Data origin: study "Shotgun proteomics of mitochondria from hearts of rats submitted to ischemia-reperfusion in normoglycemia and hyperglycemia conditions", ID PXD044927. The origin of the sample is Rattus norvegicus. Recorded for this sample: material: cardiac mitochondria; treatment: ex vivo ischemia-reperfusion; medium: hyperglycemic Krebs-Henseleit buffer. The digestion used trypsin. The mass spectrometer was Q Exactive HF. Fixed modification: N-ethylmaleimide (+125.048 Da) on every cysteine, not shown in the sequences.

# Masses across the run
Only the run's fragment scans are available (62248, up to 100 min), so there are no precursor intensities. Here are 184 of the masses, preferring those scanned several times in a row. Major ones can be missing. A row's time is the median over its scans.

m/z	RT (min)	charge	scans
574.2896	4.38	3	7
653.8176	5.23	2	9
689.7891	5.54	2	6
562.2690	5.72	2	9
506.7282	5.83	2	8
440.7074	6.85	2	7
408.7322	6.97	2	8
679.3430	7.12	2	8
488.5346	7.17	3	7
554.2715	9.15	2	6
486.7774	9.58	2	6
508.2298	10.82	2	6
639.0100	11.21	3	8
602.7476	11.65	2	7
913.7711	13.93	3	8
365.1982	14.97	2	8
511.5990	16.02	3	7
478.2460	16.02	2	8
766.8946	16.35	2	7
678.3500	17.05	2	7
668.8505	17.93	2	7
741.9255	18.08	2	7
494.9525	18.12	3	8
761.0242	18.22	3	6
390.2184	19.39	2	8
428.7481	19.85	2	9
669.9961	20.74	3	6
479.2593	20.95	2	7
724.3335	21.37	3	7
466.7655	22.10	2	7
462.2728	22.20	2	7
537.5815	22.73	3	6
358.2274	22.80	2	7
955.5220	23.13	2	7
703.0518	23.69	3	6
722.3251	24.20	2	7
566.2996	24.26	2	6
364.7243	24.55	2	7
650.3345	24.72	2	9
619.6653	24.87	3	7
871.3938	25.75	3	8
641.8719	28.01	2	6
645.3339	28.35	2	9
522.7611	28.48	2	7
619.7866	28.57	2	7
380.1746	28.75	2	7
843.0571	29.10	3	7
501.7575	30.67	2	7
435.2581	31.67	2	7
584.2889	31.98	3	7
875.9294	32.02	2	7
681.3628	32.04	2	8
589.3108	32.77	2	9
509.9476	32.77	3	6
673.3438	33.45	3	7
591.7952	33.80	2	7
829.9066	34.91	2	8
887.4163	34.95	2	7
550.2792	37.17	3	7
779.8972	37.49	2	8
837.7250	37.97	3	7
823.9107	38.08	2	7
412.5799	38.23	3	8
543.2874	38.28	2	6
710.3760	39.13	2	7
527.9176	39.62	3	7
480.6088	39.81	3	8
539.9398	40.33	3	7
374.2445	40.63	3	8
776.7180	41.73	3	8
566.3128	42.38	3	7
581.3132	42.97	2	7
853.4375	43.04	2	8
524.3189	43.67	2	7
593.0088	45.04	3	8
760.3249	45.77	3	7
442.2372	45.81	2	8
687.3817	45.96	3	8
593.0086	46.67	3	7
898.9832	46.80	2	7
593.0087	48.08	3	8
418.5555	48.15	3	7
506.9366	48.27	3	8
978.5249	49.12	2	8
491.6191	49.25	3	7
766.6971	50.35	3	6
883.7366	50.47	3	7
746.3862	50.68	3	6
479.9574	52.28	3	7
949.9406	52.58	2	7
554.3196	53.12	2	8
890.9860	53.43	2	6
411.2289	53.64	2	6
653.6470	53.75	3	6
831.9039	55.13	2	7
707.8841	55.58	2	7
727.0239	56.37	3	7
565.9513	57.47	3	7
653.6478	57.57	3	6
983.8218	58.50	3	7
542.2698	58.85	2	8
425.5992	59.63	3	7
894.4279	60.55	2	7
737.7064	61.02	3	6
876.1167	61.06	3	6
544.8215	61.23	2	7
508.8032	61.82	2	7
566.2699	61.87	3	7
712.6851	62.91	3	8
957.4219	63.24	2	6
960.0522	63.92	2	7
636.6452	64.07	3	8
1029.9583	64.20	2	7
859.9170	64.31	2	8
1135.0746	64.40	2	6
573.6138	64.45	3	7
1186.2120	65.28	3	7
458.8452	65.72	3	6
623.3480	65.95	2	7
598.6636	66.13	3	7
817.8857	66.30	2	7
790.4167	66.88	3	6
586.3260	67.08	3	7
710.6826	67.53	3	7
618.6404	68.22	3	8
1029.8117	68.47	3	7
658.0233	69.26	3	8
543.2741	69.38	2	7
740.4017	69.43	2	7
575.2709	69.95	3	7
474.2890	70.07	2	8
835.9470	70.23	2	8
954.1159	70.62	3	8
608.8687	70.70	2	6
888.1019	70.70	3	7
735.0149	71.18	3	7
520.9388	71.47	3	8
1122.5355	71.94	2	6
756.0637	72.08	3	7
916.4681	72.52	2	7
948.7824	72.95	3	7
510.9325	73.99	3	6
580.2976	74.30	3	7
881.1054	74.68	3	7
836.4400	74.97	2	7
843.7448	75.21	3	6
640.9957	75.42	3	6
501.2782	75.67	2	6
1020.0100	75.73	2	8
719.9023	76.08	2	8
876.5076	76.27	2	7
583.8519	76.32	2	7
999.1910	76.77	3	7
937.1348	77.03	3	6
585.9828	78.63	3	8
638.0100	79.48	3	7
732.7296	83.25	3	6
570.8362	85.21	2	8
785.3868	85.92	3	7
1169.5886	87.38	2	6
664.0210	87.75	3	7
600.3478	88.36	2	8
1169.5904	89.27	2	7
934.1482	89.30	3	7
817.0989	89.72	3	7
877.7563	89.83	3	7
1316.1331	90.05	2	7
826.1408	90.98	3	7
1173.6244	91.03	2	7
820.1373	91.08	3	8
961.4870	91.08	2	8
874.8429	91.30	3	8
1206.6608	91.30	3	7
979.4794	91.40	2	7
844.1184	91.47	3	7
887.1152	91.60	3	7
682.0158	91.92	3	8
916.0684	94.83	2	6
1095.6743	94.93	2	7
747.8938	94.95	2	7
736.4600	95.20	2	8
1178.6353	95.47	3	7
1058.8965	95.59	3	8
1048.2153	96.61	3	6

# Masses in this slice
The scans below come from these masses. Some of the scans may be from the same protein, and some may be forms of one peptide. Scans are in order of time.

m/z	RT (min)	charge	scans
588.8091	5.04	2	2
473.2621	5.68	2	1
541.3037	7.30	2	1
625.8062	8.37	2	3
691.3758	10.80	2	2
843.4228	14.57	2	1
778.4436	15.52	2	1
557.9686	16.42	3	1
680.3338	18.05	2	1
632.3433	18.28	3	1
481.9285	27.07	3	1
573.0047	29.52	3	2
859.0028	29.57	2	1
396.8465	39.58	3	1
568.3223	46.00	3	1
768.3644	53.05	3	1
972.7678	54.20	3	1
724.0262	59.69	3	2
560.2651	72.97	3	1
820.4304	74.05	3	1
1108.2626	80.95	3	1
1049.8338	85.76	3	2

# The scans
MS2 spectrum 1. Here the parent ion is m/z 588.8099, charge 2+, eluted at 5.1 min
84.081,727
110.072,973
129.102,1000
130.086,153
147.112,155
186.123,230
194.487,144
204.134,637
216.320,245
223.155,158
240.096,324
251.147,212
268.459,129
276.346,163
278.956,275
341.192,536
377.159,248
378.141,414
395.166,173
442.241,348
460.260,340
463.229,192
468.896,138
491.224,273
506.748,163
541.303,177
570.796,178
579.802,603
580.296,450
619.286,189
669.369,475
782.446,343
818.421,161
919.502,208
Fragment ions: 147.11 (y1 +K), 204.13 (y2 +G), 341.19 (y3 +H), 442.24 (y4 +T), 541.30 (y5 +V), 669.37 (y6 +Q), 782.45 (y7 +I), 919.50 (y8 +H), 460.26 (y8²⁺), 395.17 (b3 +QEH), 129.10 (y1-H2O), 130.09 (y1-NH3), 186.12 (y2-H2O), 240.10 (b2-H2O), 377.16 (b3-H2O), 378.14 (b3-NH3), 491.22 (b4-NH3), 619.29 (b5-NH3), 818.42 (b7-H2O), 506.75 (b9-H2O²⁺), 579.80 (p-H2O²⁺), 580.30 (p-NH3²⁺), 84.08 (imm. K-NH3), 110.07 (imm. H)
Rank 1: QEHIQVTHGK
How sure: high
Protein: Titin (Ttn, A0A8I5ZU83)

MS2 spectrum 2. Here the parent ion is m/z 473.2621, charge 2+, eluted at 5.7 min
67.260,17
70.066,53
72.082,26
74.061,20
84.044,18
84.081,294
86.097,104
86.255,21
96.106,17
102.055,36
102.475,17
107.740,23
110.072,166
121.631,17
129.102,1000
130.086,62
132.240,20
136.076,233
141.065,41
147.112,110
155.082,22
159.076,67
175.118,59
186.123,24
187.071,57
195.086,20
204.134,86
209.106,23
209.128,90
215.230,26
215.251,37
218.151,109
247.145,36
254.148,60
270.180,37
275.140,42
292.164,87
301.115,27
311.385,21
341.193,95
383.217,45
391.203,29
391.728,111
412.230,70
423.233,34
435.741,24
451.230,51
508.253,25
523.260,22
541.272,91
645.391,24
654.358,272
Fragment ions: 147.11 (y1 +K), 204.13 (y2 +G), 341.19 (y3 +H), 412.23 (y4 +A), 541.27 (y5 +E), 654.36 (y6 +I), 391.73 (y7²⁺ +K), 292.16 (b2 +YK), 129.10 (y1-H2O), 130.09 (y1-NH3), 186.12 (y2-H2O), 523.26 (y5-H2O), 383.22 (y7-NH3²⁺), 275.14 (b2-NH3), 391.20 (b7-H2O²⁺), 451.23 (int. IEAH), 84.04 (imm. E-H2O), 84.08 (imm. K-NH3), 86.10 (imm. L/I), 102.06 (imm. E), 110.07 (imm. H), 136.08 (imm. Y)
Rank 1: YKIEAHGK
How sure: high
Protein: Titin (Ttn, A0A8I5ZU83)

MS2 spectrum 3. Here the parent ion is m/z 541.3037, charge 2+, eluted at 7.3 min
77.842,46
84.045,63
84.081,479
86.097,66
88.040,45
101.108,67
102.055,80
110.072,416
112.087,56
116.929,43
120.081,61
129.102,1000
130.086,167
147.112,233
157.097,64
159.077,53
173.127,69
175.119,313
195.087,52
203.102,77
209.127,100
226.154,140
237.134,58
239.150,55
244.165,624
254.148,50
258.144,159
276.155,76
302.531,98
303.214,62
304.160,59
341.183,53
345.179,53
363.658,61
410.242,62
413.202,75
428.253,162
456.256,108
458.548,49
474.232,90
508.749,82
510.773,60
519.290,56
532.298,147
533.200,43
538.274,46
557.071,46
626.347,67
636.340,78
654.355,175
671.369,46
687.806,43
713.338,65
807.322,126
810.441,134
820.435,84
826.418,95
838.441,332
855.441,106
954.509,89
Fragment ions: 147.11 (y1 +K), 244.17 (y2 +P), 428.25 (y4 +PS), 626.35 (y6 +PT), 456.26 (b4), 654.36 (b6 +PT), 838.44 (b8 +PS), 129.10 (y1-H2O), 130.09 (y1-NH3), 226.15 (y2-H2O), 410.24 (y4-H2O), 239.15 (b2-NH3), 636.34 (b6-H2O), 820.44 (b8-H2O), 810.44 (a8), 532.30 (p-H2O²⁺), 84.05 (imm. E-H2O), 84.08 (imm. K-NH3), 101.11 (imm. K), 102.06 (imm. E), 112.09 (imm. R-NH3)
Rank 1: VRAEPTPSPK
How sure: high
Protein: Titin (Ttn, A0A8I5ZU83)

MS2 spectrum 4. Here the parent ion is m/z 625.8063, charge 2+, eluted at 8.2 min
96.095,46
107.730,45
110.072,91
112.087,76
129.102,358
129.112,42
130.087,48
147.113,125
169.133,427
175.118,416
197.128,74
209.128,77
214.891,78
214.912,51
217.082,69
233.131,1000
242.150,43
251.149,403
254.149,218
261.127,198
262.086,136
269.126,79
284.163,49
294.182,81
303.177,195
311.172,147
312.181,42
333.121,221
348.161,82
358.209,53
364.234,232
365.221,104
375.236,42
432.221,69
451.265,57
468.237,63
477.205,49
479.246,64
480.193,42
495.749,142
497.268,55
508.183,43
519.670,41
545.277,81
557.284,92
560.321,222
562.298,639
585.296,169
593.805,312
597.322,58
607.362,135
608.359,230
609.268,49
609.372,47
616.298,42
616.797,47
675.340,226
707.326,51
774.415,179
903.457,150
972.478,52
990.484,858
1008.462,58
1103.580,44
Fragment ions: 175.12 (y1 +R), 303.18 (y2 +Q), 432.22 (y3 +E), 560.32 (y4 +K), 675.34 (y5 +D), 774.42 (y6 +V), 903.46 (y7 +E), 990.48 (y8 +S), 495.75 (y8²⁺), 1103.58 (y9 +I), 261.13 (b2 +M(+15.99)I), 348.16 (b3 +S), 477.21 (b4 +E), 972.48 (y8-H2O), 197.13 (b2-CH4SO), 284.16 (b3-CH4SO), 233.13 (a2), 593.81 (p-CH4SO²⁺), 616.80 (p-H2O²⁺), 217.08 (int. SE), 112.09 (imm. R-NH3)
Rank 1: M(+15.99)ISEVDKEQR
How sure: high
Protein: a variant or close relative of Titin (Ttn, A0A8I5ZU83)

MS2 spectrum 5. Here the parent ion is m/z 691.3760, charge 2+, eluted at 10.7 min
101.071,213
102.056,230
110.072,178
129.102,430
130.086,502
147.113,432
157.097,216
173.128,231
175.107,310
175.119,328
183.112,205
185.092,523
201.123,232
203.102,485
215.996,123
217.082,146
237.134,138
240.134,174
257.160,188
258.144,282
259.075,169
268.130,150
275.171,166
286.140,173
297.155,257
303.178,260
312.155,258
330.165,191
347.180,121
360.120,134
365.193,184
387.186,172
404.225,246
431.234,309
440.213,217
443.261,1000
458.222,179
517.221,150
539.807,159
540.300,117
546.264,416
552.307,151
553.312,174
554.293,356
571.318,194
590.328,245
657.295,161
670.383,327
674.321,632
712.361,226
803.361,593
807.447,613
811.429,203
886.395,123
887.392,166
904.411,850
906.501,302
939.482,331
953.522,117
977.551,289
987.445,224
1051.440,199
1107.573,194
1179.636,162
Fragment ions: 147.11 (y1 +K), 275.17 (y2 +Q), 443.26 (y4 +PA), 571.32 (y5 +Q), 670.38 (y6 +V), 807.45 (y7 +H), 404.23 (y7²⁺), 906.50 (y8 +V), 977.55 (y9 +A), 539.81 (y10²⁺ +T), 1179.64 (y11 +T), 590.33 (y11²⁺), 203.10 (b2 +TT), 712.36 (b7), 811.43 (b8 +V), 939.48 (b9 +Q), 1107.57 (b11 +PA), 554.29 (b11²⁺), 129.10 (y1-H2O), 130.09 (y1-NH3), 257.16 (y2-H2O), 258.14 (y2-NH3), 185.09 (b2-H2O), 286.14 (b3-H2O), 387.19 (b4-H2O), 458.22 (b5-H2O), 175.11 (a2), 237.13 (int. VH), 297.16 (int. QPA), 365.19 (int. HVQ), 101.07 (imm. Q), 110.07 (imm. H)
Rank 1: TTTTAVHVQPAQK
How sure: high
Protein: Titin (Ttn, A0A8I5ZU83)
Another precursor seems to contribute: LSEM(+15.99)TEQDQQR, 2+, precursor 690.81. Ions: 175.12 (y1), 201.12 (b2), 303.18 (y2), 330.17 (b3), 431.23 (y3), 546.26 (y4), 674.32 (y5), 803.36 (y6), 904.41 (y7), 1051.44 (y8)

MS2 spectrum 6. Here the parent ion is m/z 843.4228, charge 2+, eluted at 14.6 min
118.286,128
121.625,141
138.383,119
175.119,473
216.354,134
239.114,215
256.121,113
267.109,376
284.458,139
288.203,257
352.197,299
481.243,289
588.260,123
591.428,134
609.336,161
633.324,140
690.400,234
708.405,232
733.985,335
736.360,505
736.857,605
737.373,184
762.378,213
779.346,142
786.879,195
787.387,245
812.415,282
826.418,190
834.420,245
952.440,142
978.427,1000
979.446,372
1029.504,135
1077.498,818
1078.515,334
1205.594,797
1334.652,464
Fragment ions: 175.12 (y1 +R), 288.20 (y2 +L), 633.32 (y5 +SEE), 978.43 (y8 +SEE), 1077.50 (y9 +V), 1205.59 (y10 +K), 1334.65 (y11 +E), 736.36 (y12²⁺ +H), 786.88 (y13²⁺ +T), 352.20 (b3 +ITH), 481.24 (b4 +E), 609.34 (b5 +K), 708.41 (b6 +V), 690.40 (b6-H2O), 834.42 (p-H2O²⁺), 239.11 (int. TH), 267.11 (int. HE), 736.86 (y12²⁺+i), 787.39 (y13²⁺+i)
Rank 1: ITHEKVSEESEELR
How sure: high
Protein: Titin (Ttn, A0A8I5ZU83)

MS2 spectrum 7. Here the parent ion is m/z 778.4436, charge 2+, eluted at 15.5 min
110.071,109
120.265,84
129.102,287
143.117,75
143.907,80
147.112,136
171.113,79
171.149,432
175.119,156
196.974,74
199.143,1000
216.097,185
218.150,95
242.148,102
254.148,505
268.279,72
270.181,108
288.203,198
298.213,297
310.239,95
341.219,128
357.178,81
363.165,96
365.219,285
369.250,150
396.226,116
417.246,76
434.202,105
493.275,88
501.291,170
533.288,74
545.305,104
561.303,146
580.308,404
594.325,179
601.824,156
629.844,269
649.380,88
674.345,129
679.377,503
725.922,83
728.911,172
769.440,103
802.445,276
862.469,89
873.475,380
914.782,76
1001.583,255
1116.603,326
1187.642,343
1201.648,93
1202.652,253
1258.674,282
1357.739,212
Fragment ions: 175.12 (y1 +R), 288.20 (y2 +L), 417.25 (y3 +E), 545.31 (y4 +Q), 674.35 (y5 +E), 802.45 (y6 +K), 873.48 (y7 +A), 1001.58 (y8 +K), 501.29 (y8²⁺), 1116.60 (y9 +D), 1187.64 (y10 +A), 594.33 (y10²⁺), 1258.67 (y11 +A), 629.84 (y11²⁺), 1357.74 (y12 +V), 679.38 (y12²⁺), 728.91 (y13²⁺ +V), 199.14 (b2 +VV), 298.21 (b3 +V), 369.25 (b4 +A), 171.15 (a2), 769.44 (p-H2O²⁺), 143.12 (int. VA-CO), 171.11 (int. VA), 242.15 (int. VAA), 270.18 (int. VVA), 341.22 (int. VVAA), 357.18 (int. VAAD)
Rank 1: VVVAADKAKEQELR
How sure: high
Protein: Titin (Ttn, A0A8I5ZU83)

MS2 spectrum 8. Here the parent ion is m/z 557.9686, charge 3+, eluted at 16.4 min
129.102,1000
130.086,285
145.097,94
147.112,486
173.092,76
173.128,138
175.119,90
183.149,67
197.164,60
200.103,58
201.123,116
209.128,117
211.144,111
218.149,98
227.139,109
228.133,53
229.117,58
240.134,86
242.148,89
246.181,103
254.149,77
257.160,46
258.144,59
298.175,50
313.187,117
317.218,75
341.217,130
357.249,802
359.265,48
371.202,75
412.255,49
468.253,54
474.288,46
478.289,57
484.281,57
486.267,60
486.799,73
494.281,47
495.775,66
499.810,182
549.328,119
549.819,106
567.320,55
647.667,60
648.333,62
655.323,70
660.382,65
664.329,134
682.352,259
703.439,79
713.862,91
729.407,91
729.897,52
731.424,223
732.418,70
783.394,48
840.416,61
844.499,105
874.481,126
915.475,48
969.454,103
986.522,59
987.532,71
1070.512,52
Fragment ions: 147.11 (y1 +K), 246.18 (y2 +V), 173.13 (y3²⁺ +V), 474.29 (y4 +E), 703.44 (y6 +TK), 495.78 (y9²⁺ +TGE), 729.41 (y13²⁺), 371.20 (b3 +VDR), 468.25 (b4 +P), 567.32 (b5 +V), 682.35 (b6 +D), 783.39 (b7 +T), 840.42 (b8 +G), 969.45 (b9 +E), 1070.51 (b10 +T), 664.33 (b12²⁺ +KE), 713.86 (b13²⁺ +V), 129.10 (y1-H2O), 130.09 (y1-NH3), 655.32 (b12-H2O²⁺)
Rank 1: VDRPVDTGETKEVVK
How sure: high
Protein: Titin (Ttn, A0A8I5ZU83)

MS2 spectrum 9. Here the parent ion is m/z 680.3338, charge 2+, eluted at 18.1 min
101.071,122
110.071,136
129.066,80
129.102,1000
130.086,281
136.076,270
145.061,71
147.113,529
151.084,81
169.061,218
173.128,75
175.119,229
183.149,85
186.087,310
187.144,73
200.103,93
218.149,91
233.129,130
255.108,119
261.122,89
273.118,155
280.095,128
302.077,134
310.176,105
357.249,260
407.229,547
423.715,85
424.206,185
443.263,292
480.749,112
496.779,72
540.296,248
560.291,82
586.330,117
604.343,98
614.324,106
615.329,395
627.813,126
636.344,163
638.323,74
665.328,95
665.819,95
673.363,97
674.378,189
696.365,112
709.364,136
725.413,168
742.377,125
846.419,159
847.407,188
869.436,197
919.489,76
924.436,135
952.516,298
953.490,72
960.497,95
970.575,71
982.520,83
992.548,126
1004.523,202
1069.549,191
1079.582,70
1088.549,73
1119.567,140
Fragment ions: 175.12 (y1 +R), 638.32 (y5), 709.36 (y6 +A), 846.42 (y7 +H), 423.72 (y7²⁺), 145.06 (a2), 110.07 (imm. H), 136.08 (imm. Y)
Rank 1: DGIEVHAGDKYR
How sure: low
Protein: Titin (Ttn, A0A8I5ZU83), if the peptide is right

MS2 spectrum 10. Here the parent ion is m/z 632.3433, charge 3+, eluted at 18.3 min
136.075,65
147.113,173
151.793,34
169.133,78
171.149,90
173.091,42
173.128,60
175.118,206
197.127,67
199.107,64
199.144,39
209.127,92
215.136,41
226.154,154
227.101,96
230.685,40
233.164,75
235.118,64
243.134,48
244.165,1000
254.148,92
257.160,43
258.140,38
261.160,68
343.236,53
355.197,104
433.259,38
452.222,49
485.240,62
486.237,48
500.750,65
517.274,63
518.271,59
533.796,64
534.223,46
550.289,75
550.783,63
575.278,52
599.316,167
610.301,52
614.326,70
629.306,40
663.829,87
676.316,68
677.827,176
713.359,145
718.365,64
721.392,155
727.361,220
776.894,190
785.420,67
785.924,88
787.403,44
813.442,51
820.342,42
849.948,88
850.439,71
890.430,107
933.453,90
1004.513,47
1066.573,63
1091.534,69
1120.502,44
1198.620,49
Fragment ions: 147.11 (y1 +K), 244.17 (y2 +P), 343.24 (y3 +V), 721.39 (y13²⁺), 785.42 (y14²⁺ +Q), 849.95 (y15²⁺ +E), 599.32 (y16³⁺ +P), 197.13 (b2 +VP), 610.30 (b11²⁺), 727.36 (b13²⁺ +PH), 776.89 (b14²⁺ +V), 226.15 (y2-H2O), 718.37 (b13-H2O²⁺), 169.13 (a2), 785.92 (y14²⁺+i)
Rank 1: VPEQPQRPASEPHVVPK
How sure: high
Protein: Titin (Ttn, A0A8I5ZU83)

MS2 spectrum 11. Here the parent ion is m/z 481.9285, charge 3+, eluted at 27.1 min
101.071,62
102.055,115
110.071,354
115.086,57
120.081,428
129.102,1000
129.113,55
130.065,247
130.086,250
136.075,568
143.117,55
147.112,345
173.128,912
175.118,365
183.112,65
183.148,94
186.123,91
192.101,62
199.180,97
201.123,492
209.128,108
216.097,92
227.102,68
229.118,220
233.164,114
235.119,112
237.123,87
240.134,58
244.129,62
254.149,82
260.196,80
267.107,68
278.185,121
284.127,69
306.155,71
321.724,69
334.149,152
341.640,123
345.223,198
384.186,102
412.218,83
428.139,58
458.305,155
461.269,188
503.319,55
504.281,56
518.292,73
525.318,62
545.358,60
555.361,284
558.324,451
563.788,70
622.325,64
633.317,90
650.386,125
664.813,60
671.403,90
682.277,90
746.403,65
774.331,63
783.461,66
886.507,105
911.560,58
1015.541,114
Fragment ions: 147.11 (y1 +K), 461.27 (y4 +EGK), 558.32 (y5 +P), 671.40 (y6 +L), 886.51 (y8 +SQ), 1015.54 (y9 +E), 622.33 (y11²⁺ +VE), 201.12 (b2 +SL), 129.10 (y1-H2O), 130.09 (y1-NH3), 563.79 (y10-H2O²⁺), 183.11 (b2-H2O), 173.13 (a2), 412.22 (int. PEGK), 101.07 (imm. Q), 102.06 (imm. E)
Rank 1: SLVEESQLPEGKK
How sure: high
Protein: Titin (Ttn, A0A8I5ZU83)

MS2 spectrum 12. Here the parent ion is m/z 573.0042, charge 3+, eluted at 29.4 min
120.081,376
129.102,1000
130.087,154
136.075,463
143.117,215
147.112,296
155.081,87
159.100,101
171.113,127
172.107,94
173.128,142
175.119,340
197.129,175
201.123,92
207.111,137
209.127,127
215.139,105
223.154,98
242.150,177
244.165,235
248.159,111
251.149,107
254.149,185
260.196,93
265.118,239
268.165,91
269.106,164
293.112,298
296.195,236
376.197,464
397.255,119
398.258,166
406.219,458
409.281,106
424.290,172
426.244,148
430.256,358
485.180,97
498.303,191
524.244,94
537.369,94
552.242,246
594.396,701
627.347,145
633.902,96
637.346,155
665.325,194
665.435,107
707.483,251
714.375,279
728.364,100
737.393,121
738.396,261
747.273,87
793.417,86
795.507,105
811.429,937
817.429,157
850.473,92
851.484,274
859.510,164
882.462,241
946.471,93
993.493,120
Fragment ions: 147.11 (y1 +K), 260.20 (y2 +I), 397.26 (y3 +H), 498.30 (y4 +T), 627.35 (y5 +E), 714.38 (y6 +S), 811.43 (y7 +P), 406.22 (y7²⁺), 882.46 (y8 +A), 171.11 (b2 +AV), 594.40 (b6), 707.48 (b7 +I), 129.10 (y1-H2O), 130.09 (y1-NH3), 793.42 (y7-H2O), 993.49 (y9-NH3), 143.12 (a2), 296.20 (int. PVV), 409.28 (int. PVVI), 424.29 (int. VKPV), 552.24 (int. PSETH), 665.33 (int. PSETHI)
Rank 1: AVKPVVIQAPSETHIK
How sure: high
Protein: Titin (Ttn, A0A8I5ZU83)

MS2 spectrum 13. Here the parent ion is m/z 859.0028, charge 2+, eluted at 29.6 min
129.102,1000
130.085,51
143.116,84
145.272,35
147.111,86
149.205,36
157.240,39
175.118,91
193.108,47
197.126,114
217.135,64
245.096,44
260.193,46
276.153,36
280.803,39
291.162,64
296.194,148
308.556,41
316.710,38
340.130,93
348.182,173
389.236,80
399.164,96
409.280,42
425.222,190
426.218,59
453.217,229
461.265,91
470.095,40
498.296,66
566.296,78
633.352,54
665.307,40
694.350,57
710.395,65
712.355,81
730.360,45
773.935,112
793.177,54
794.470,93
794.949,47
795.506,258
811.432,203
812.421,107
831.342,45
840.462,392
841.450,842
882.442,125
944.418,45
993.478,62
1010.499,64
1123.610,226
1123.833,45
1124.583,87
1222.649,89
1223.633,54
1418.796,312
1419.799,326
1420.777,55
The same neutral mass as scan 12, in a different charge state and at about the same time. The peaks in common include scan 12's y1, y2, y4 and y7.
Fragment ions: 147.11 (y1 +K), 260.19 (y2 +I), 498.30 (y4 +TH), 811.43 (y7 +PSE), 1010.50 (y9 +QA), 1123.61 (y10 +I), 1222.65 (y11 +V), 1418.80 (y13 +PV), 773.94 (y14²⁺ +K), 129.10 (y1-H2O), 130.09 (y1-NH3), 993.48 (y9-NH3), 143.12 (a2), 1419.80 (y13+i)
Rank 1: AVKPVVIQAPSETHIK
How sure: fairly high
Protein: Titin (Ttn, A0A8I5ZU83)

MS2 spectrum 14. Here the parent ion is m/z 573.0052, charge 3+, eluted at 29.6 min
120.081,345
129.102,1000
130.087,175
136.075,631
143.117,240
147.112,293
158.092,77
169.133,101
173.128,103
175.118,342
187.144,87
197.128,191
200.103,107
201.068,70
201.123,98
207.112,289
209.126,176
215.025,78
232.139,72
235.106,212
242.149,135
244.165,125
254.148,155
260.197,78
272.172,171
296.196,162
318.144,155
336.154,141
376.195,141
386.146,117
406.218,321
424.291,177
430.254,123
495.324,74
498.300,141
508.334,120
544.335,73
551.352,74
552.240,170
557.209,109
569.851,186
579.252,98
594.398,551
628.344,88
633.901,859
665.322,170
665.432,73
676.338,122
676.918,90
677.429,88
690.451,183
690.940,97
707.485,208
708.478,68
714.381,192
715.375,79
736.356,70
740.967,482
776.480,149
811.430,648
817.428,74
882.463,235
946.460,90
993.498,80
Same neutral mass as scan 13, at another charge and at about the same time. Shared peaks include that scan's y1, y2, y4 and y7.
Fragment ions: 147.11 (y1 +K), 260.20 (y2 +I), 498.30 (y4 +TH), 714.38 (y6 +SE), 811.43 (y7 +P), 406.22 (y7²⁺), 882.46 (y8 +A), 495.32 (b5), 594.40 (b6 +V), 707.49 (b7 +I), 129.10 (y1-H2O), 130.09 (y1-NH3), 993.50 (y9-NH3), 690.45 (b7-NH3), 143.12 (a2), 296.20 (int. PVV), 424.29 (int. VKPV), 552.24 (int. PSETH), 665.32 (int. PSETHI)
Rank 1: AVKPVVIQAPSETHIK
How sure: high
Protein: Titin (Ttn, A0A8I5ZU83)

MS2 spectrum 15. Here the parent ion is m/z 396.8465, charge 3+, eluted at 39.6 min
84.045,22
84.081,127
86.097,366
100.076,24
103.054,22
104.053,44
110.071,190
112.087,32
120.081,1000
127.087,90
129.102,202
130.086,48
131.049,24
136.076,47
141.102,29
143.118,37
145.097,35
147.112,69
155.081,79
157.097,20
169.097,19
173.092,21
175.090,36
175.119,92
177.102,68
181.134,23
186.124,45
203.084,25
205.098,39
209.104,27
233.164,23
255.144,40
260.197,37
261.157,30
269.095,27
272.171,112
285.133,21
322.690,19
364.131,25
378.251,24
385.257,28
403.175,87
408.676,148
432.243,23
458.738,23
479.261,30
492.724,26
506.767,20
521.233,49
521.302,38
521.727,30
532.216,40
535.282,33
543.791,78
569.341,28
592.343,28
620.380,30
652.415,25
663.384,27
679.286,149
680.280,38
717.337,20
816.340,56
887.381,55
Fragment ions: 175.12 (y1 +R), 403.18 (y2 +C), 532.22 (y3 +E), 679.29 (y4 +F), 816.34 (y5 +H), 408.68 (y5²⁺), 887.38 (y6 +A), 492.72 (y7²⁺ +P), 521.23 (y8²⁺ +G), 205.10 (b2 +FG), 177.10 (a2), 127.09 (int. GP-CO), 141.10 (int. PA-CO), 155.08 (int. GP), 169.10 (int. PA), 209.10 (int. AH), 285.13 (int. HF), 84.05 (imm. E-H2O), 110.07 (imm. H), 112.09 (imm. R-NH3), 120.08 (imm. F)
Rank 1: FGPAHFECR
How sure: high
Protein: Titin (Ttn, A0A8I5ZU83)

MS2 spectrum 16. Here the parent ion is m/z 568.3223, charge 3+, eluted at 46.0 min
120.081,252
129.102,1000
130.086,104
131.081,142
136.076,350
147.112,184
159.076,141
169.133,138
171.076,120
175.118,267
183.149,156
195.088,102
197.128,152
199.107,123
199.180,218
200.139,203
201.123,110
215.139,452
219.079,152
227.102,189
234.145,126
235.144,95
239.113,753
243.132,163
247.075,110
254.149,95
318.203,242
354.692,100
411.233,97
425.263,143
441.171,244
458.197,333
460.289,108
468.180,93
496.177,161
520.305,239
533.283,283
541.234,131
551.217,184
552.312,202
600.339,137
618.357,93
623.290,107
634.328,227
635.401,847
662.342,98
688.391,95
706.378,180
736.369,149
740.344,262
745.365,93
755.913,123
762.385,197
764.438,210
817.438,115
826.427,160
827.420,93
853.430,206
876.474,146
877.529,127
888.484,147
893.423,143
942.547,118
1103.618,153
Fragment ions: 175.12 (y1 +R), 425.26 (y3 +HL), 635.40 (y5 +PL), 318.20 (y5²⁺), 764.44 (y6 +E), 877.53 (y7 +L), 1103.62 (y9 +PE), 552.31 (y9²⁺), 200.14 (b2 +AK), 600.34 (b6), 826.43 (b8 +PE), 755.91 (b14-H2O²⁺)
Rank 1: AKEISAPELEPLHLR
How sure: high
Protein: Titin (Ttn, A0A8I5ZU83)
Another precursor seems to contribute: DNGKHALIIYDDLSK, 3+, precursor 567.97. Ions: 147.11 (y1), 234.15 (y2), 623.29 (b6), 736.37 (b7), 740.34 (y6), 853.43 (y7)

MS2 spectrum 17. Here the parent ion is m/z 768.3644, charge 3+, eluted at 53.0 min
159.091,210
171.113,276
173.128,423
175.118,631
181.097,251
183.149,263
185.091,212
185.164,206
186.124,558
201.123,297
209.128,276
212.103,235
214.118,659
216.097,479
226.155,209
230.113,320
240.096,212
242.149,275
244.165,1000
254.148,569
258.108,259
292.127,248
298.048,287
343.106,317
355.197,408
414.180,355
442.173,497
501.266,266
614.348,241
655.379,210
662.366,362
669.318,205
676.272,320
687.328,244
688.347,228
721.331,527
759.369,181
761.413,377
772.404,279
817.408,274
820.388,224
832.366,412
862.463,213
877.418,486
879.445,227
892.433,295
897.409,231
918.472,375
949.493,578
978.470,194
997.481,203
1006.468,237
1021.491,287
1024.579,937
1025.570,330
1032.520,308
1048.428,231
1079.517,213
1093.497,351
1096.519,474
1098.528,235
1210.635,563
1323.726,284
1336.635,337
Fragment ions: 244.17 (y2 +PK), 501.27 (y4 +QE), 614.35 (y5 +I), 761.41 (y6 +F), 862.46 (y7 +T), 949.49 (y8 +S), 1096.52 (y9 +M(+15.99)), 216.10 (b2 +SQ), 687.33 (b6), 226.16 (y2-H2O), 355.20 (y3-H2O), 669.32 (b6-H2O)
Rank 1: SQQETLYQTQM(+15.99)STFIQEPK
How sure: high
Protein: Titin (Ttn, A0A8I5ZU83)

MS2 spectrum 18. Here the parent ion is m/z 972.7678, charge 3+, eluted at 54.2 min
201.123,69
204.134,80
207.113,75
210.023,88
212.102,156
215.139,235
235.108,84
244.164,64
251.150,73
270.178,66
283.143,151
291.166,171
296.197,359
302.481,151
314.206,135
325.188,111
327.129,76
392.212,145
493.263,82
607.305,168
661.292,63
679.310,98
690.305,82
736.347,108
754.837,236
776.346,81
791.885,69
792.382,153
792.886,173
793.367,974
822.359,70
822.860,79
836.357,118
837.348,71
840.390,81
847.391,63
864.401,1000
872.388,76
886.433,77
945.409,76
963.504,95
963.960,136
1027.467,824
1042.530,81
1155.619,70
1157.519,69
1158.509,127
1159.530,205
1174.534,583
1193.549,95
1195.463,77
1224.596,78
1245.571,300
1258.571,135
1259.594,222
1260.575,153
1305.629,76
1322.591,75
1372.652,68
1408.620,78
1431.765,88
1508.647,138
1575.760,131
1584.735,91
Fragment ions: 204.13 (y2 +GK), 291.17 (y3 +S), 392.21 (y4 +T), 493.26 (y5 +T), 607.31 (y6 +N), 736.35 (y7 +E), 793.37 (y8 +G), 864.40 (y9 +A), 1027.47 (y10 +Y), 1174.53 (y11 +F), 1245.57 (y12 +A), 1408.62 (y13 +Y), 215.14 (b2 +LT), 314.21 (b3 +V), 963.50 (b8), 1193.55 (b10 +DD), 1322.59 (b11 +E), 690.31 (b12²⁺ +G), 1508.65 (b13 +E), 754.84 (b13²⁺), 836.36 (b14²⁺ +Y), 945.41 (b16²⁺ +AF), 776.35 (y8-NH3), 847.39 (y9-NH3), 1157.52 (y11-NH3), 296.20 (b3-H2O), 201.12 (int. TV), 207.11 (int. YA-CO), 235.11 (int. YA)
Rank 1: LTVLNM(+15.99)M(+15.99)KDDEGEYAFYAGENTTSGK
How sure: high
Protein: Titin (Ttn, A0A8I5ZU83)

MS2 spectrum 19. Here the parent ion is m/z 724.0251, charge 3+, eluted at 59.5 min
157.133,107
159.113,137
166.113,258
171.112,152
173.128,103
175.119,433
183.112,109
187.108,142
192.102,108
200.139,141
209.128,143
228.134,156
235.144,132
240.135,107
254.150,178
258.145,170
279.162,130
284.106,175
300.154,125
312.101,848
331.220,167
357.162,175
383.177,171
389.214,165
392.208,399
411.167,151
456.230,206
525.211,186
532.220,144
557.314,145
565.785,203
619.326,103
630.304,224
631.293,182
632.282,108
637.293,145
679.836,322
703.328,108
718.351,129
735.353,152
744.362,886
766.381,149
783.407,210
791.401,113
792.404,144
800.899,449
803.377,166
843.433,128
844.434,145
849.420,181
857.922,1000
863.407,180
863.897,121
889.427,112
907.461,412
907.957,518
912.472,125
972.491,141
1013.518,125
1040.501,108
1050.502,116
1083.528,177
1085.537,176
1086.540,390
Fragment ions: 175.12 (y1 +R), 331.22 (y2 +R), 166.11 (y2²⁺), 557.31 (y4 +PE), 279.16 (y4²⁺), 783.41 (y6 +PE), 392.21 (y6²⁺), 565.79 (y9²⁺ +FAE), 630.30 (y10²⁺ +E), 679.84 (y11²⁺ +V), 744.36 (y12²⁺ +E), 800.90 (y13²⁺ +I), 857.92 (y14²⁺ +N), 907.46 (y15²⁺ +V), 357.16 (b2 +CK), 456.23 (b3 +V), 1040.50 (b8), 766.38 (y6-NH3), 735.35 (y12-H2O²⁺), 849.42 (y14-NH3²⁺), 718.35 (p-NH3³⁺), 1085.54 (p²⁺), 200.14 (int. NI-CO), 228.13 (int. NI), 907.96 (y15²⁺+i)
Rank 1: CKVNIEVEFAEPEPERR
How sure: high
Protein: Titin (Ttn, A0A8I5ZU83)

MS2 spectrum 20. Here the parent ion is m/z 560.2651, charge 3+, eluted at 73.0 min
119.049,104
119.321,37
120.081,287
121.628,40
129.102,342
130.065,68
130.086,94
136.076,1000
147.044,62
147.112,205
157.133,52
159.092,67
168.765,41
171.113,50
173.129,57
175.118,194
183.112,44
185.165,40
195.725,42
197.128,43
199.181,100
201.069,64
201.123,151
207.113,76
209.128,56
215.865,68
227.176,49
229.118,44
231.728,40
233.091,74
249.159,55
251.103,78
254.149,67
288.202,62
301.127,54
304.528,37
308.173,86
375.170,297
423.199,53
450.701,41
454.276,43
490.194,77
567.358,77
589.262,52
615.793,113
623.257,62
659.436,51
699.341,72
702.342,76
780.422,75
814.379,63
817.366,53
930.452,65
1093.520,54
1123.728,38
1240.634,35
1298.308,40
Fragment ions: 147.11 (y1 +K), 375.17 (y2 +C), 490.19 (y3 +D), 589.26 (y4 +V), 702.34 (y5 +I), 817.37 (y6 +D), 930.45 (y7 +L), 1093.52 (y8 +Y), 615.79 (y9²⁺ +H), 129.10 (y1-H2O), 130.09 (y1-NH3), 251.10 (a2), 308.17 (int. GIH), 423.20 (int. DGIH), 136.08 (imm. Y)
Rank 1: YDGIHYLDIVDCK
How sure: high
Protein: Titin (Ttn, A0A8I5ZU83)

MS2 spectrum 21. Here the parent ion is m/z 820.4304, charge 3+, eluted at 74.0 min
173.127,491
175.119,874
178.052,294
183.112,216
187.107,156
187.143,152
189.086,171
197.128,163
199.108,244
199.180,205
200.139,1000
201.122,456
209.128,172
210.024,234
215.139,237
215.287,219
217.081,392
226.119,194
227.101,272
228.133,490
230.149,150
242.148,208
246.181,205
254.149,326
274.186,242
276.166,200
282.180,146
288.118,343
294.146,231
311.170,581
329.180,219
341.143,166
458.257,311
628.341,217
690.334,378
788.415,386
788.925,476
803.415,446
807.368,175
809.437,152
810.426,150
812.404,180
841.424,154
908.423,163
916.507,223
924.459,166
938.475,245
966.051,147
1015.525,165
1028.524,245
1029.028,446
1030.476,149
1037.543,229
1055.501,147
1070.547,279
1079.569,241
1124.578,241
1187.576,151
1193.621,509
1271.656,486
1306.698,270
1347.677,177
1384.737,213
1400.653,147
Fragment ions: 246.18 (y2 +VK), 458.26 (y4 +PD), 809.44 (y7 +LTH), 938.48 (y8 +E), 1037.54 (y9 +V), 1124.58 (y10 +S), 1271.66 (y11 +F), 1384.74 (y12 +I), 1015.53 (y18²⁺), 228.13 (b2 +NL), 329.18 (b3 +T), 841.42 (y15-NH3²⁺), 311.17 (b3-H2O), 1055.50 (b10-H2O), 200.14 (a2)
Rank 1: NLTVTETQDAIFSVELTHPDVK as its M+2 isotope
How sure: fairly high
Protein: Titin (Ttn, A0A8I5ZU83)

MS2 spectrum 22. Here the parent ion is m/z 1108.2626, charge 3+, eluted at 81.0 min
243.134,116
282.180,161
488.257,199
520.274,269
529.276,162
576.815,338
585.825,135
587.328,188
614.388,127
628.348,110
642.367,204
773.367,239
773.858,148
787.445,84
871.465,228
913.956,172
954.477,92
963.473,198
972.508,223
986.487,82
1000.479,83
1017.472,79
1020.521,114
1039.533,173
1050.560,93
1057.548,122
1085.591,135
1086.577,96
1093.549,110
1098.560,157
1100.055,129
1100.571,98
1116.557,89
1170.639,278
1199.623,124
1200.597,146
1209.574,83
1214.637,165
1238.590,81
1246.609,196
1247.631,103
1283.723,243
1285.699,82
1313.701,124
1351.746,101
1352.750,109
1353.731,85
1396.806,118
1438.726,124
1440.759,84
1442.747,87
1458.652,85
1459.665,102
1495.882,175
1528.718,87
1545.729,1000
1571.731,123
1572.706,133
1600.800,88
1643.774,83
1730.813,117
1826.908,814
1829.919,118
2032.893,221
Fragment ions: 488.26 (y4), 587.33 (y5 +V), 787.45 (y7 +TV), 1246.61 (y11), 1545.73 (y14 +PSD), 773.37 (y14²⁺), 1826.91 (y17 +PAL), 913.96 (y17²⁺), 1057.55 (b10), 529.28 (b10²⁺), 1170.64 (b11 +L), 585.83 (b11²⁺), 1283.72 (b12 +I), 642.37 (b12²⁺), 1396.81 (b13 +I), 1495.88 (b14 +V), 1528.72 (y14-NH3), 954.48 (y18-H2O²⁺), 1039.53 (b10-H2O), 520.27 (b10-H2O²⁺), 576.82 (b11-H2O²⁺), 282.18 (int. PAL)
Rank 1: VVIKEDGTQSLIIVPALPSDSGEWTVVAQNR as its M+1 isotope
How sure: fairly high
Protein: Titin (Ttn, A0A8I5ZU83)

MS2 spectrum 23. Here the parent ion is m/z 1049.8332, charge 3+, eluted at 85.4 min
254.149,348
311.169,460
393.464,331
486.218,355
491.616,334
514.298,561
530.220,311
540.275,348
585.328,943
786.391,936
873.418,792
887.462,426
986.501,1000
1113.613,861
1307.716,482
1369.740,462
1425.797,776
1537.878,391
Fragment ions: 786.39 (y7), 873.42 (y8 +S), 986.50 (y9 +I), 486.22 (b4)
Rank 1: ELQDIEVPESYSGELECIISPENIEGK as its M+2 isotope
How sure: low
Protein: Titin (Ttn, A0A8I5ZU83), if the peptide is right

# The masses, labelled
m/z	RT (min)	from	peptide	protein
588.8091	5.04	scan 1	QEHIQVTHGK	Ttn
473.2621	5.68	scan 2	YKIEAHGK	Ttn
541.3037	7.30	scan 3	VRAEPTPSPK	Ttn
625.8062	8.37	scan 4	M(+15.99)ISEVDKEQR	a variant or close relative of Ttn
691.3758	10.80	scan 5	TTTTAVHVQPAQK	Ttn
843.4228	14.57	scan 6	ITHEKVSEESEELR	Ttn
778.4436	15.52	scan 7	VVVAADKAKEQELR	Ttn
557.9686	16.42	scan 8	VDRPVDTGETKEVVK	Ttn
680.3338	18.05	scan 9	DGIEVHAGDKYR (uncertain)	Ttn, if the peptide is right
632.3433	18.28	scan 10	VPEQPQRPASEPHVVPK	Ttn
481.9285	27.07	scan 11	SLVEESQLPEGKK	Ttn
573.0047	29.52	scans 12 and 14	AVKPVVIQAPSETHIK	Ttn
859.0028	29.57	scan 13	AVKPVVIQAPSETHIK	Ttn
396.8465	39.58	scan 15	FGPAHFECR	Ttn
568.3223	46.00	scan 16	AKEISAPELEPLHLR	Ttn
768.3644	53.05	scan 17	SQQETLYQTQM(+15.99)STFIQEPK	Ttn
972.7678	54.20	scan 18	LTVLNM(+15.99)M(+15.99)KDDEGEYAFYAGENTTSGK	Ttn
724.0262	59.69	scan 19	CKVNIEVEFAEPEPERR	Ttn
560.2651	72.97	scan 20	YDGIHYLDIVDCK	Ttn
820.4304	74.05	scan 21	NLTVTETQDAIFSVELTHPDVK as its M+2 isotope	Ttn
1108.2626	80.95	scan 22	VVIKEDGTQSLIIVPALPSDSGEWTVVAQNR as its M+1 isotope	Ttn
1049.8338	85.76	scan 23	ELQDIEVPESYSGELECIISPENIEGK as its M+2 isotope (uncertain)	Ttn, if the peptide is right

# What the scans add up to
- Scans 1, 2, 3, 4, 5, 6, 7, 8, 10, 11, 12, 13, 14, 15, 16, 17, 18, 19, 20, 21 and 22: 19 peptides of Titin (Ttn, A0A8I5ZU83) or of its close relatives. Scans 9 and 23 may belong here too.